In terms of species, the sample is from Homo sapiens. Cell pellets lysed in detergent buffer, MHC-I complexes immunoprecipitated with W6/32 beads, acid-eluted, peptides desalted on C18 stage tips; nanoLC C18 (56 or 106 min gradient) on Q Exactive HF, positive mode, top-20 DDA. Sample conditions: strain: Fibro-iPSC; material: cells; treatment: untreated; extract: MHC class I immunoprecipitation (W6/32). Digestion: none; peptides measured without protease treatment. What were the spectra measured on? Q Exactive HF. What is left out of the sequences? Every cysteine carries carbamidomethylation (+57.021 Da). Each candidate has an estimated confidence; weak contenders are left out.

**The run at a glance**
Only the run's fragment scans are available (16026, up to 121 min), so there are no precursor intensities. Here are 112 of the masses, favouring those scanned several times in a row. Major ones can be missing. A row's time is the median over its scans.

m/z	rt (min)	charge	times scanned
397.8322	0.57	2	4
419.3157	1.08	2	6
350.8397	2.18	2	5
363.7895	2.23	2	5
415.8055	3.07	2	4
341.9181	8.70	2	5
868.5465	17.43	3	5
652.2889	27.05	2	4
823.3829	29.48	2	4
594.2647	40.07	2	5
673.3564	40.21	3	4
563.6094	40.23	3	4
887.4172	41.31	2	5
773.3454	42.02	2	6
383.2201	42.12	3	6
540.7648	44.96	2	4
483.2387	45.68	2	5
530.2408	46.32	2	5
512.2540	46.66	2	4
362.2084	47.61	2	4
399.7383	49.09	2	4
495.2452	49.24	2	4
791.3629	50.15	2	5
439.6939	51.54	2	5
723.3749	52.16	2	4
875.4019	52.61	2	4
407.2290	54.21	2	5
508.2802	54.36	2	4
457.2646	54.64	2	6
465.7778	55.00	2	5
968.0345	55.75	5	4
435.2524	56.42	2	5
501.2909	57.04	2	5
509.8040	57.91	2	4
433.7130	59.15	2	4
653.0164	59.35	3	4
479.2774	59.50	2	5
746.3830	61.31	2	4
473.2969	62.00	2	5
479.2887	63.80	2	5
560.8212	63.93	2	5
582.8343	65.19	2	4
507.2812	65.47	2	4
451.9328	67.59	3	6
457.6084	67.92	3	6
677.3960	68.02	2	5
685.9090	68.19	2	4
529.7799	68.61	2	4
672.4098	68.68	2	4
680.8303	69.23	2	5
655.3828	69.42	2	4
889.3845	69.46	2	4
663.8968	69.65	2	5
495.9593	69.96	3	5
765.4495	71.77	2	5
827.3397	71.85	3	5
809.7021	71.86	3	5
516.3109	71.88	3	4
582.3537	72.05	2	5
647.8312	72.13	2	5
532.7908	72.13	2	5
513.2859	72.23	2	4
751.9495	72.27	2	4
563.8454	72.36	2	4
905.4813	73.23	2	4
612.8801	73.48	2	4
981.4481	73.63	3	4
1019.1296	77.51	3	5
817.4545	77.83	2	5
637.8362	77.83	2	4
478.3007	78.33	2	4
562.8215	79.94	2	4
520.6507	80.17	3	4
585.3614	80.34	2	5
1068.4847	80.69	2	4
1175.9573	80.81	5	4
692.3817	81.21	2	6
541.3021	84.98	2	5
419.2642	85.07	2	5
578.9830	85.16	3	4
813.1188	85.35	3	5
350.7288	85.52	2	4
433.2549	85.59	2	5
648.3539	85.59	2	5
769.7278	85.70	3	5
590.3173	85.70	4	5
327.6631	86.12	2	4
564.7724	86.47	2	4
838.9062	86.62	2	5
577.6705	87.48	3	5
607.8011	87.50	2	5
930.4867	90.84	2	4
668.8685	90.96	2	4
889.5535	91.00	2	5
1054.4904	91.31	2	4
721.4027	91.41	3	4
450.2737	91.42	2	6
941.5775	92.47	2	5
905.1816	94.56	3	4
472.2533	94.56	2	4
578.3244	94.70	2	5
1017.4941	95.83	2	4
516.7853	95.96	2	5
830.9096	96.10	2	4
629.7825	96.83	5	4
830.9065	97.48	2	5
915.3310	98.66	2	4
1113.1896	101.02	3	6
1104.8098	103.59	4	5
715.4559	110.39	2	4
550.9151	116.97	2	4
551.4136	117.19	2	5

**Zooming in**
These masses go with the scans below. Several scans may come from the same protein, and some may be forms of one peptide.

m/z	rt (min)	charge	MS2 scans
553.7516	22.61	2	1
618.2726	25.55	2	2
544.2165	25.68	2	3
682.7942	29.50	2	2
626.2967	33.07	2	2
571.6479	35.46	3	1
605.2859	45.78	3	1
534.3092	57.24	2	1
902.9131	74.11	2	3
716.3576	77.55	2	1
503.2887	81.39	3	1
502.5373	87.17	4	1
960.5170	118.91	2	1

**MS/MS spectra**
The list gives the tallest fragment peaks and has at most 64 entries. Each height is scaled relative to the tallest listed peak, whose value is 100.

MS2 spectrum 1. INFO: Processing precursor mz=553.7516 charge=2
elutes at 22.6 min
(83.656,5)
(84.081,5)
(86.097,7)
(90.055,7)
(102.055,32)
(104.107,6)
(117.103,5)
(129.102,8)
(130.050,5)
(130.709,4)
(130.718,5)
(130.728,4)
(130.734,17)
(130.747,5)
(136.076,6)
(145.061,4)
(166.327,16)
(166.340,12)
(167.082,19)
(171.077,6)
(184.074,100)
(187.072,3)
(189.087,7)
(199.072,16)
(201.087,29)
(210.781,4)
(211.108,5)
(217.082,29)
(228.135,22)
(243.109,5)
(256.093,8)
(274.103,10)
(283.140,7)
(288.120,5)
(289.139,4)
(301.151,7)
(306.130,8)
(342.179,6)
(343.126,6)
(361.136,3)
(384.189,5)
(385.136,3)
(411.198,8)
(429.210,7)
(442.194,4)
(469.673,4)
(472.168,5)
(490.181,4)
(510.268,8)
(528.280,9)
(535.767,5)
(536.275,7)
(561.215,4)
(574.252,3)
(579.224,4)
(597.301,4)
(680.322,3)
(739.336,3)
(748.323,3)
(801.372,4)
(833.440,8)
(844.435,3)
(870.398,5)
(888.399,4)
Peak identities: 102.055 imm. E | 201.087 y(2)-H2O | 228.135 b(2) | 274.103 internal-SGE | 528.280 b(5) | 510.268 b(5)-H2O | 256.093 internal-SGE-H2O | 411.198 b(4)-H2O | 306.130 y(3) | 429.210 b(4) | 283.140 internal-NSV-H2O | 301.151 internal-NSV | 90.055 y(1) | 342.179 b(3) | 211.108 b(2)-NH3 | 288.120 y(3)-H2O | 870.398 b(9)-H2O | 561.215 y(6)-H2O | 579.224 y(6) | 888.399 b(9) | 801.372 b(8) | 597.301 b(6)-H2O | 361.136 internal-SGES
Possible identities:
* VQNSVSGESEA (near certain, 99%)
From: MOB-like protein phocein (MOB4, Q9Y3A3)

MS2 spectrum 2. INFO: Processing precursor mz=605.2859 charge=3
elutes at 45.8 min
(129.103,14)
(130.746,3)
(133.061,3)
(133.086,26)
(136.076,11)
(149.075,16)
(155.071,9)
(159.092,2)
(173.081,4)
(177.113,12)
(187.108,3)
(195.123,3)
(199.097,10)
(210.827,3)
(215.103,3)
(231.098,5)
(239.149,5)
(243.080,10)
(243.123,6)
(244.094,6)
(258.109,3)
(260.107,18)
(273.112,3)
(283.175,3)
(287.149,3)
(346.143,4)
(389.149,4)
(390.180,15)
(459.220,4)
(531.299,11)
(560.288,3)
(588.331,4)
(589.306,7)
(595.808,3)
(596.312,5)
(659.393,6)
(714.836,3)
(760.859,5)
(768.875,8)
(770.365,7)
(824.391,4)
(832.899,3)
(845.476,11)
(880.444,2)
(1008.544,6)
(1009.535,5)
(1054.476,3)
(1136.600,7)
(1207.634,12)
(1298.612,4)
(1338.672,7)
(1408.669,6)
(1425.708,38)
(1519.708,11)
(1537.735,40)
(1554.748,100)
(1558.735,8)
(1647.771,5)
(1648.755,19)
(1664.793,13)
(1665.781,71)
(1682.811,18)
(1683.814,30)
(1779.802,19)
Peak identities: 1554.748 y(12) | 1665.781 y(13)-NH3 | 1537.735 y(12)-NH3 | 1425.708 y(11) | 1683.814 y(13) M+1 | 1682.811 y(13) | 260.107 b(2) | 129.103 y(1)-H2O | 1664.793 y(13)-H2O | 1207.634 y(9) | 531.299 y(4) | 845.476 y(6) | 136.076 imm. Y | 243.080 b(2)-NH3 | 768.875 y(12)-H2O++ | 1338.672 y(10) | 1136.600 y(8) | 1408.669 y(11)-NH3 | 1008.544 y(7) | 659.393 y(5) | 389.149 b(3) | 560.288 y(8)-NH3++ | 595.808 y(9)-NH3++ | 258.109 internal-QE | 832.899 y(13)-H2O++ | 159.092 imm. W
Possible identities:
* MQESMAQYWKRNNK (near certain, 99%)
From: GPN-loop GTPase 1 (GPN1, Q9HCN4)

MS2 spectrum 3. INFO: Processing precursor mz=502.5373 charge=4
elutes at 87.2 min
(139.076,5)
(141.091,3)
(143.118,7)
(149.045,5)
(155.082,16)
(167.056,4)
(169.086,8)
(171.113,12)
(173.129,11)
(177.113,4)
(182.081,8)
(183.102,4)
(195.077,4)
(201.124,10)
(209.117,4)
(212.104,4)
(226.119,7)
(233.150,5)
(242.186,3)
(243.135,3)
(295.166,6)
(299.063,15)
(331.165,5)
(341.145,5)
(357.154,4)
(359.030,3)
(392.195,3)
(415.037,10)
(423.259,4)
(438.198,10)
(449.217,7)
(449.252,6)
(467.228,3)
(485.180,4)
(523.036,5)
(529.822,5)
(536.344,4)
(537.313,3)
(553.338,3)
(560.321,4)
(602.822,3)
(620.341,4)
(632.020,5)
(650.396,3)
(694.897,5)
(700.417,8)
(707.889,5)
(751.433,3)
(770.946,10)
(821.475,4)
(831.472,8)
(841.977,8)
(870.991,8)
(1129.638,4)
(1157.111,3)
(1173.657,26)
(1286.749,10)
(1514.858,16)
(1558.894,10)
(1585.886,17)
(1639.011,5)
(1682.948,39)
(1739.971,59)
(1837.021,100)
Peak identities: 1837.021 y(17) | 1739.971 y(16) | 1682.948 y(15) | 1173.657 y(10) | 1585.886 y(14) | 155.082 internal-GP | 1514.858 y(13) | 171.113 b(2) | 173.129 internal-VT-CO | 438.198 internal-PGPAD | 1286.749 y(11) | 201.124 internal-VT | 182.081 y(1) | 831.472 y(7) | 700.417 y(12)++ | 841.977 y(15)++ | 143.118 a(2) | 226.119 internal-GPA | 295.166 y(2) | 529.822 y(9)++ | 341.145 internal-GPAD | 632.020 y(18)+++ | 536.344 y(4) | 423.259 y(3) | 212.104 internal-GPG | 242.186 internal-LK
Possible identities:
* IGPGPADLIDKVTGHLKLY (near certain, 99%)
From: Peptidyl-tRNA hydrolase 2, mitochondrial (PTRH2, Q9Y3E5)

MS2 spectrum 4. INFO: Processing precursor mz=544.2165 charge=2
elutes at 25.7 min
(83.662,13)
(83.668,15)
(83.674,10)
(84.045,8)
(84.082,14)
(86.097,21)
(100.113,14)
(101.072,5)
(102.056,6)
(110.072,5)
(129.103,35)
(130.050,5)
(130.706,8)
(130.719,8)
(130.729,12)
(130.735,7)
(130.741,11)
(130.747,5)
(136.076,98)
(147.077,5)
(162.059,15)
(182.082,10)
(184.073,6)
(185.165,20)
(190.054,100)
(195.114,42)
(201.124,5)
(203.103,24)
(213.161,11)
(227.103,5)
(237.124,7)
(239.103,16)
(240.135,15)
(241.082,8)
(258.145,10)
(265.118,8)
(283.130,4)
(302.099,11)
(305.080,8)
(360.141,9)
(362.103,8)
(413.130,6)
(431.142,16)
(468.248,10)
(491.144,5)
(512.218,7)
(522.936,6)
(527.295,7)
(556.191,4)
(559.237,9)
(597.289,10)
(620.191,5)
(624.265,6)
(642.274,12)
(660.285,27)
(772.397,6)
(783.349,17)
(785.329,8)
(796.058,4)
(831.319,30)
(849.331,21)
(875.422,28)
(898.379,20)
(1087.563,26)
Peak identities: 190.054 b(1) | 136.076 imm. Y | 831.319 b(7)-H2O | 849.331 b(7) | 898.379 y(8) | 783.349 y(7) | 431.142 internal-DGEE | 239.103 y(2) | 162.059 a(1) | 84.082 imm. K-NH3 | 302.099 internal-DGE | 468.248 y(4) | 597.289 y(5) | 241.082 b(2)-CH4SO | 785.329 b(7)-CH4SO | 84.045 imm. E-H2O | 305.080 b(2) | 362.103 b(3) | 512.218 precursor-CH4SO++ | 102.056 imm. E | 491.144 b(4) | 620.191 b(5) | 556.191 b(5)-CH4SO
Possible identities:
* [Acetyl]-M[Oxidation]DGEEKTYG (near certain, 99%)
From: Elongin-C (ELOC, Q15369)

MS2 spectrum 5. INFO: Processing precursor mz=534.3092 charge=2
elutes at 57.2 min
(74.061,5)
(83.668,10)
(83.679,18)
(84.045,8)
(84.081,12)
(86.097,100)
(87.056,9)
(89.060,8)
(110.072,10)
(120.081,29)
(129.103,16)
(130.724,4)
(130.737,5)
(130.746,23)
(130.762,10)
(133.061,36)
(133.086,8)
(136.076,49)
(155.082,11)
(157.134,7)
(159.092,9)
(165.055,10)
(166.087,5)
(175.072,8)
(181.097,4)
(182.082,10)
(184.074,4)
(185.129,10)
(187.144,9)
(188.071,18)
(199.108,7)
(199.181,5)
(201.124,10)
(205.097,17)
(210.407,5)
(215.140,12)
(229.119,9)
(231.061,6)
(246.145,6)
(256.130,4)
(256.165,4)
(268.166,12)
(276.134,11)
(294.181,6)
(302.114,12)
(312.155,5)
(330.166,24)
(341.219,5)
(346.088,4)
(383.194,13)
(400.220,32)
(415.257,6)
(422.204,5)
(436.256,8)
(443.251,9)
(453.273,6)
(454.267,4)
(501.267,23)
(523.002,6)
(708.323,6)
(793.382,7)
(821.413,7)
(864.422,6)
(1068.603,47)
Peak identities: 86.097 imm. L/I | 133.061 y(1) | 400.220 y(4) | 501.267 y(5) | 383.194 y(4)-NH3 | 268.166 internal-PGL | 185.129 b(2) | 229.119 y(2)-NH3 | 87.056 imm. N | 436.256 b(5)-H2O | 157.134 a(2) | 246.145 y(2) | 74.061 imm. T | 454.267 b(5) | 256.165 b(3) | 256.130 internal-TPG
Possible identities:
* IAAPTITPGLN (near certain, 99%)
From: Peripheral plasma membrane protein CASK (CASK, O14936)

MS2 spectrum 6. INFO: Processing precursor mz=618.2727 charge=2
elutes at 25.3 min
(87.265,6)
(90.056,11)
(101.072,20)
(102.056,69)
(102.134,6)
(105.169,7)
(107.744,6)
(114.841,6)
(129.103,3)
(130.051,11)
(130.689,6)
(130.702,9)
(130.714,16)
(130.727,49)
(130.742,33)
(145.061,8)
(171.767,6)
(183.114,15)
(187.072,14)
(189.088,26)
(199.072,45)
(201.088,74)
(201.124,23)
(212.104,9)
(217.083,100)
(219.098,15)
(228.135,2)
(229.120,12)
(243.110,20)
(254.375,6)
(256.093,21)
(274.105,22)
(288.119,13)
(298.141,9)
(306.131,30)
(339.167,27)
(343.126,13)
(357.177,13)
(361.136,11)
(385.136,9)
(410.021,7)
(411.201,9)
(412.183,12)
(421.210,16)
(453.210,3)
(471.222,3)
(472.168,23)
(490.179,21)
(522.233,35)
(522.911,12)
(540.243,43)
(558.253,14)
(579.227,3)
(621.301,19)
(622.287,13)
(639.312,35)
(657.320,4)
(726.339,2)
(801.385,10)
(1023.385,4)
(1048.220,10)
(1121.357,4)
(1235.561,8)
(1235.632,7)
Relative to scan 1, the neutral mass is about 129.04 Da heavier. The peaks in common include that scan's y(1), y(3) and y(6). Moved by the same mass: scan 1's b(2) to 357.177 (b(3) here), b(3) to 471.222 (b(4) here), b(4) to 558.253 (b(5) here), b(5) to 657.320 (b(6) here).
Peak identities: 201.088 y(2)-H2O | 102.056 a(1) | 540.243 b(5)-H2O | 639.312 b(6)-H2O | 306.131 y(3) | 339.167 b(3)-H2O | 201.124 a(2) | 274.105 internal-SGE | 256.093 internal-SGE-H2O | 101.072 imm. Q | 219.098 y(2) | 558.253 b(5) | 357.177 b(3) | 288.119 y(3)-H2O | 229.120 b(2) | 361.136 internal-SGES | 90.056 y(1) | 801.385 b(8) | 657.320 b(6) | 579.227 y(6) | 453.210 b(4)-H2O | 471.222 b(4) | 726.339 b(7)-H2O
Possible identities:
* EVQNSVSGESEA (near certain, 99%)
From: MOB-like protein phocein (MOB4, Q9Y3A3)

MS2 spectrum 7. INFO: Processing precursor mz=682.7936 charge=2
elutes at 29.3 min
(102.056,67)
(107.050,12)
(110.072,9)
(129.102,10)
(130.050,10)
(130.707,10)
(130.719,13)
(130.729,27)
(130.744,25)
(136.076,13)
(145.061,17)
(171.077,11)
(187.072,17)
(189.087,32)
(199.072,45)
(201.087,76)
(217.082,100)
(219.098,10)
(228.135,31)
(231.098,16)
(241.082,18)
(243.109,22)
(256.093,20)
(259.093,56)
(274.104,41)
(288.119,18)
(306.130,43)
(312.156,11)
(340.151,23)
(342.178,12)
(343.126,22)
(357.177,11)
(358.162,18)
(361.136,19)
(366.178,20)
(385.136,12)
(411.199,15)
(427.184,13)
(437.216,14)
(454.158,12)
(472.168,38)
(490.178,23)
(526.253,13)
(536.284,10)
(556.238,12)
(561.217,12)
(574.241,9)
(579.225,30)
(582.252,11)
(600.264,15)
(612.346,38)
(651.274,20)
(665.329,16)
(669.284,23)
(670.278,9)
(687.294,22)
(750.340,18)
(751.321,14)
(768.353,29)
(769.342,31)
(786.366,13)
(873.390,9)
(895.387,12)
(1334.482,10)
Relative to scan 6, this peptide measures about 129.04 Da heavier. Recurring here: that scan's y(2), y(3) and y(6). Moved by the same mass: scan 6's b(2) to 358.162 (b(3) here), b(4) to 600.264 (b(5) here), b(5) to 687.294 (b(6) here), b(6) to 786.366 (b(7) here).
Peak identities: 201.087 y(2)-H2O | 102.056 a(1) | 259.093 b(2) | 306.130 y(3) | 274.104 internal-SGE | 769.342 b(7)-NH3 | 579.225 y(6) | 768.353 b(7)-H2O | 669.284 b(6)-H2O | 340.151 b(3)-H2O | 687.294 b(6) | 256.093 internal-SGE-H2O | 361.136 internal-SGES | 288.119 y(3)-H2O | 241.082 b(2)-H2O | 358.162 b(3) | 231.098 a(2) | 600.264 b(5) | 786.366 b(7) | 561.217 y(6)-H2O | 342.178 internal-VQN | 357.177 internal-EVQ | 582.252 b(5)-H2O | 219.098 y(2) | 873.390 b(8)
Possible identities:
* EEVQNSVSGESEA (near certain, 99%)
From: MOB-like protein phocein (MOB4, Q9Y3A3)

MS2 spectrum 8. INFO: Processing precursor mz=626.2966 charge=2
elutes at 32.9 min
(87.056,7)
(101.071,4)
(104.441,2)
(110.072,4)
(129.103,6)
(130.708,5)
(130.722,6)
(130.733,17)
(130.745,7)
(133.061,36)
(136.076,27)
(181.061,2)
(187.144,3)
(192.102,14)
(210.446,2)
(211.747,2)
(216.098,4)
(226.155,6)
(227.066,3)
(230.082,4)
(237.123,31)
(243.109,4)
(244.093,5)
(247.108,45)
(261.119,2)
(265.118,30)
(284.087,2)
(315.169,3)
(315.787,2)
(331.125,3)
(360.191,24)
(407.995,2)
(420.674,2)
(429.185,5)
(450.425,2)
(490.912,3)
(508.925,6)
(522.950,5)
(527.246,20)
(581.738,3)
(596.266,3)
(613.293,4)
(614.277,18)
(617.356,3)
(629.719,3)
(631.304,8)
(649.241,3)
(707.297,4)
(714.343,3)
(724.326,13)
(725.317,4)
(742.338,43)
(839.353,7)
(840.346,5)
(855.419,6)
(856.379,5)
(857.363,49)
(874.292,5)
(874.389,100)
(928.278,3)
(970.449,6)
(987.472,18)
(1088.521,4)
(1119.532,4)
Peak identities: 874.389 y(8) | 857.363 y(8)-NH3 | 247.108 b(2)-H2O | 133.061 y(1) | 237.123 a(2) | 265.118 b(2) | 136.076 imm. Y | 360.191 b(3)-H2O | 527.246 internal-PKDAD | 614.277 internal-PKDADS | 987.472 y(9) | 87.056 imm. N | 226.155 internal-PK | 970.449 y(9)-NH3 | 856.379 y(8)-H2O | 429.185 y(8)-NH3++ | 244.093 y(2)-NH3 | 1088.521 y(10) | 243.109 y(2)-H2O | 1119.532 b(10) | 101.071 imm. Q | 216.098 internal-SQ | 331.125 y(3)-NH3 | 649.241 y(6) | 261.119 y(2)
Possible identities:
* YTIPKDADSQN (near certain, 99%)
From: Coatomer subunit alpha (COPA, P53621)

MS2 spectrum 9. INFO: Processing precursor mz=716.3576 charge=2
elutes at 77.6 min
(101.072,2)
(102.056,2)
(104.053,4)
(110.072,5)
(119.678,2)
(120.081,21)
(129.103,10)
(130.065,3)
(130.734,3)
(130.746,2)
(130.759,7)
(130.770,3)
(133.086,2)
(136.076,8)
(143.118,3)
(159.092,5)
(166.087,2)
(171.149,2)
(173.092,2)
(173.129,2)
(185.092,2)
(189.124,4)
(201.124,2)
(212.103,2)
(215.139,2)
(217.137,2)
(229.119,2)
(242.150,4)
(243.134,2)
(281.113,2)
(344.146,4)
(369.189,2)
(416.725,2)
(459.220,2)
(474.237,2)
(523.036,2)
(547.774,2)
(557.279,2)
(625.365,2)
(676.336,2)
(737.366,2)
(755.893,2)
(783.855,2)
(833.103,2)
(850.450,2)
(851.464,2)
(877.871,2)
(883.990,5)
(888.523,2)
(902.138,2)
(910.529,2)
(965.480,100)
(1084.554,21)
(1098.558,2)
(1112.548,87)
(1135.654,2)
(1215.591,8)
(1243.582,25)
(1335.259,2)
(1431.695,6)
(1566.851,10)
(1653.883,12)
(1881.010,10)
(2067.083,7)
Peak identities: 965.480 b(9) | 1112.548 b(10) | 1243.582 b(11) | 1084.554 a(10) | 120.081 imm. F | 1215.591 a(11) | 1431.695 precursor | 110.072 imm. H | 189.124 y(2) | 104.053 imm. M | 737.366 b(7) | 201.124 internal-LD-CO | 185.092 b(2) | 215.139 internal-TL | 547.774 b(10)-H2O++ | 850.450 b(8) | 474.237 b(9)-H2O++ | 416.725 b(8)-H2O++ | 369.189 b(7)++ | 229.119 internal-LD
Possible identities:
* [Acetyl]-AAARHSTLDFMLG (near certain, 99%)
From: Spermine synthase (SMS, P52788)

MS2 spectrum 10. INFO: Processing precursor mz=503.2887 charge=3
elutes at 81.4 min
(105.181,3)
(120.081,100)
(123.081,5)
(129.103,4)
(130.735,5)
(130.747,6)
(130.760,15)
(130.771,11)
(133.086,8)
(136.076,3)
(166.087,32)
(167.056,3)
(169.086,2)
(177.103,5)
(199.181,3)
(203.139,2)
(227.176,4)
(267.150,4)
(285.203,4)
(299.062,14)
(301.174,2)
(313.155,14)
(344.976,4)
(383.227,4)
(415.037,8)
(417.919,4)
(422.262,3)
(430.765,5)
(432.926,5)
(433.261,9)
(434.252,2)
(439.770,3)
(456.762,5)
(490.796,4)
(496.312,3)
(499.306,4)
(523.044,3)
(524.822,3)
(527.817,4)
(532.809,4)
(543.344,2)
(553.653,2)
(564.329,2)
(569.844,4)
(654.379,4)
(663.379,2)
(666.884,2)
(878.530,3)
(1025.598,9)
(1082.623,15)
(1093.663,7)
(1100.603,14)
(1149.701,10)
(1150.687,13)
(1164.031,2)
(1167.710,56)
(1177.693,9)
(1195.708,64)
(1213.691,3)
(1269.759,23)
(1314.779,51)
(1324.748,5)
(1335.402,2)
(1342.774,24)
Peak identities: 120.081 imm. F | 1195.708 b(11) | 1167.710 a(11) | 1314.779 a(12) | 166.087 y(1) | 1342.774 b(12) | 313.155 y(2) | 1177.693 b(11)-H2O | 430.765 b(8)-H2O++ | 227.176 internal-IL | 383.227 b(7)++ | 285.203 b(2) | 439.770 b(8)++ | 878.530 b(8) | 524.822 b(10)++ | 422.262 b(3) | 496.312 b(9)++ | 199.181 internal-IL-CO | 663.379 b(12)-NH3++
Possible identities:
* RKHTGGKILGFFF (near certain, 99%)
From: Small ribosomal subunit protein uS8 (RPS15A, P62244)

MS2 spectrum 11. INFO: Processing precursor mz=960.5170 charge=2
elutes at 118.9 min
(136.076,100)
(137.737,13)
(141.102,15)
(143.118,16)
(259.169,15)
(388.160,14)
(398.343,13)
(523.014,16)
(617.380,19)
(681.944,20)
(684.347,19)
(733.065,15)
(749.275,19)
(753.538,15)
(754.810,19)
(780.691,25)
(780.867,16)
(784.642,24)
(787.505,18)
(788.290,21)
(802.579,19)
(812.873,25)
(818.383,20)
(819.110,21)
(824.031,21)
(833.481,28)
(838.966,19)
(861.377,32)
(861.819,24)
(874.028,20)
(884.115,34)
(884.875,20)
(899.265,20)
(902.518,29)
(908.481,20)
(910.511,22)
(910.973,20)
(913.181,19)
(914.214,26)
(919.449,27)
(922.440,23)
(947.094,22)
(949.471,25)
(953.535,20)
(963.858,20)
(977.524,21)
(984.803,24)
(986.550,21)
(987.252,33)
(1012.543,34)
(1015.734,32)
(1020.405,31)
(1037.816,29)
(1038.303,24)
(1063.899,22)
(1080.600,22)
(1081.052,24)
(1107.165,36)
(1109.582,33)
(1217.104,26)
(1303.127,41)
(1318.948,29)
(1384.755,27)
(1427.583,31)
Peak identities: no ion series assigned
Possible identities: no confident match

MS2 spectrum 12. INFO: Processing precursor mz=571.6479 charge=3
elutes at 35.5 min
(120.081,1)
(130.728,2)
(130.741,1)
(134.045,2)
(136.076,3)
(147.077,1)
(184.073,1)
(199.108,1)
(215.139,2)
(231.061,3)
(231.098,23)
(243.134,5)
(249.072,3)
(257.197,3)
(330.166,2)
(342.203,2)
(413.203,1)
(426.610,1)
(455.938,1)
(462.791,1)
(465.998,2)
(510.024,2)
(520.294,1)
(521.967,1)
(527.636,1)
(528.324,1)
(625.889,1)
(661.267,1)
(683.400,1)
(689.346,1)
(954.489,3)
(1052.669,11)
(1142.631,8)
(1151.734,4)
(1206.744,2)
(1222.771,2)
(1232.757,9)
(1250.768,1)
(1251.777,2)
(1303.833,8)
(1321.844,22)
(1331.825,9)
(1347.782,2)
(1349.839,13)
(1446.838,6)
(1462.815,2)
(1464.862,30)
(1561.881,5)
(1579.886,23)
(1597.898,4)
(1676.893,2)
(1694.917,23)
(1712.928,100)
Peak identities: 1712.928 precursor | 1464.862 b(13) | 1579.886 b(14) | 1321.844 a(12) | 1349.839 b(12) | 1052.669 b(9) | 1232.757 b(11)-H2O | 1331.825 b(12)-H2O | 1561.881 b(14)-H2O | 231.061 y(2)-H2O | 249.072 y(2) | 1222.771 a(11) | 134.045 y(1) | 625.889 b(11)++ | 661.267 y(6) | 413.203 internal-PTVD | 1250.768 b(11) | 462.791 b(8)++
Possible identities:
* QIRRGVTIKPTVDDD (very likely, 90%)
From: Eukaryotic translation initiation factor 2 subunit 3 (EIF2S3, P41091) (or a close relative)

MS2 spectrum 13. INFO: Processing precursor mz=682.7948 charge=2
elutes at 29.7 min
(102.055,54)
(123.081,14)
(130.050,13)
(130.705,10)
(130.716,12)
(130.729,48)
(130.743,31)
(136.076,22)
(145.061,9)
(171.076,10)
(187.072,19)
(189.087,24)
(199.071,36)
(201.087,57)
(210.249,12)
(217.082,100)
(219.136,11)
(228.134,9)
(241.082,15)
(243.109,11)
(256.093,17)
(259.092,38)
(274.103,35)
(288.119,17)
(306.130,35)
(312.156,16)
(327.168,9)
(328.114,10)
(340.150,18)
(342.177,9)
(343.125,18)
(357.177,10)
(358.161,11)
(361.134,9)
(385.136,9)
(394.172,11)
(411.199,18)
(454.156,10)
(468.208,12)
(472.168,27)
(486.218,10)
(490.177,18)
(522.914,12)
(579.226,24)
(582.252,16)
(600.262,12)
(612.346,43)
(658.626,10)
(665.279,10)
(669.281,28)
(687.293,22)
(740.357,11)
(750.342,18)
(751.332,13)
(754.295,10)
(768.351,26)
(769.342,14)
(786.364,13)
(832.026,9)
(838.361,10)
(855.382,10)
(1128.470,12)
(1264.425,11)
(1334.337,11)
The same precursor as scan 7 and at about the same time. Shared peaks include scan 7's b(2), b(3), b(5), b(6), b(7), y(3) and y(6).
Peak identities: 201.087 y(2)-H2O | 102.055 a(1) | 259.092 b(2) | 306.130 y(3) | 274.103 internal-SGE | 669.281 b(6)-H2O | 768.351 b(7)-H2O | 579.226 y(6) | 687.293 b(6) | 340.150 b(3)-H2O | 256.093 internal-SGE-H2O | 288.119 y(3)-H2O | 582.252 b(5)-H2O | 241.082 b(2)-H2O | 769.342 b(7)-NH3 | 786.364 b(7) | 1128.470 b(11)-H2O | 468.208 b(4)-H2O | 600.262 b(5) | 358.161 b(3) | 486.218 b(4) | 357.177 internal-EVQ | 855.382 b(8)-H2O | 342.177 internal-VQN | 361.134 internal-SGES
Possible identities:
* EEVQNSVSGESEA (near certain, 99%)
From: MOB-like protein phocein (MOB4, Q9Y3A3)

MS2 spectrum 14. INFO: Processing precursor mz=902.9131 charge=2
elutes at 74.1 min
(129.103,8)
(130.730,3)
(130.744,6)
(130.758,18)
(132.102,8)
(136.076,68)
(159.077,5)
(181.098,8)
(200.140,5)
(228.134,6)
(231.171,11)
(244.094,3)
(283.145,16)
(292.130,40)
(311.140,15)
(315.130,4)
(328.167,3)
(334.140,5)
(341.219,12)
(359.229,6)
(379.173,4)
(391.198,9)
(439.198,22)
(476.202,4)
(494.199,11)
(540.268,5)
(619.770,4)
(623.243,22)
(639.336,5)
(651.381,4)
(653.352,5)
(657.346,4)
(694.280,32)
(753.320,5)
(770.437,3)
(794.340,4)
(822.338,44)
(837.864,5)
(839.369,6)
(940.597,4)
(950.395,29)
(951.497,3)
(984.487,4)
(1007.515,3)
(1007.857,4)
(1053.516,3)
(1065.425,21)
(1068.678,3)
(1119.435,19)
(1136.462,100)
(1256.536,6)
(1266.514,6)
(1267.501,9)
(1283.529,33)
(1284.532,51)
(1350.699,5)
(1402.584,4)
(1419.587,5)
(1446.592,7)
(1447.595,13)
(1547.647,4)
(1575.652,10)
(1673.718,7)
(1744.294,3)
Peak identities: no ion series assigned
Possible identities: unidentified

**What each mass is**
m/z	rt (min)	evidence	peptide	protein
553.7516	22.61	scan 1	VQNSVSGESEA	MOB4
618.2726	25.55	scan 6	EVQNSVSGESEA	MOB4
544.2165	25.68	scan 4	[Acetyl]-M[Oxidation]DGEEKTYG	ELOC
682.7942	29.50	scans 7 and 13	EEVQNSVSGESEA	MOB4
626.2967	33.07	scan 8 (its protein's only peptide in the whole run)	YTIPKDADSQN	COPA (rests on one peptide)
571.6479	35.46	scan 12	QIRRGVTIKPTVDDD	EIF2S3 (or a close relative)
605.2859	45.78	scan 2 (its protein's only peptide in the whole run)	MQESMAQYWKRNNK	GPN1 (rests on one peptide)
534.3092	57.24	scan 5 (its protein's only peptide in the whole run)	IAAPTITPGLN	CASK (rests on one peptide)
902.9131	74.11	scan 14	no label	-
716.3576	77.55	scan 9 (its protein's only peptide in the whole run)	[Acetyl]-AAARHSTLDFMLG	SMS (rests on one peptide)
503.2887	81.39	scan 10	RKHTGGKILGFFF	RPS15A
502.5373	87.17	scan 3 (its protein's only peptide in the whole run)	IGPGPADLIDKVTGHLKLY	PTRH2 (rests on one peptide)
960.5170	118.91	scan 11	no label	-

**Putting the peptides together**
- Scans 1, 6, 7 and 13: 3 peptides of MOB-like protein phocein (MOB4, Q9Y3A3). These scans cover residues 213-225 of its 225 residues.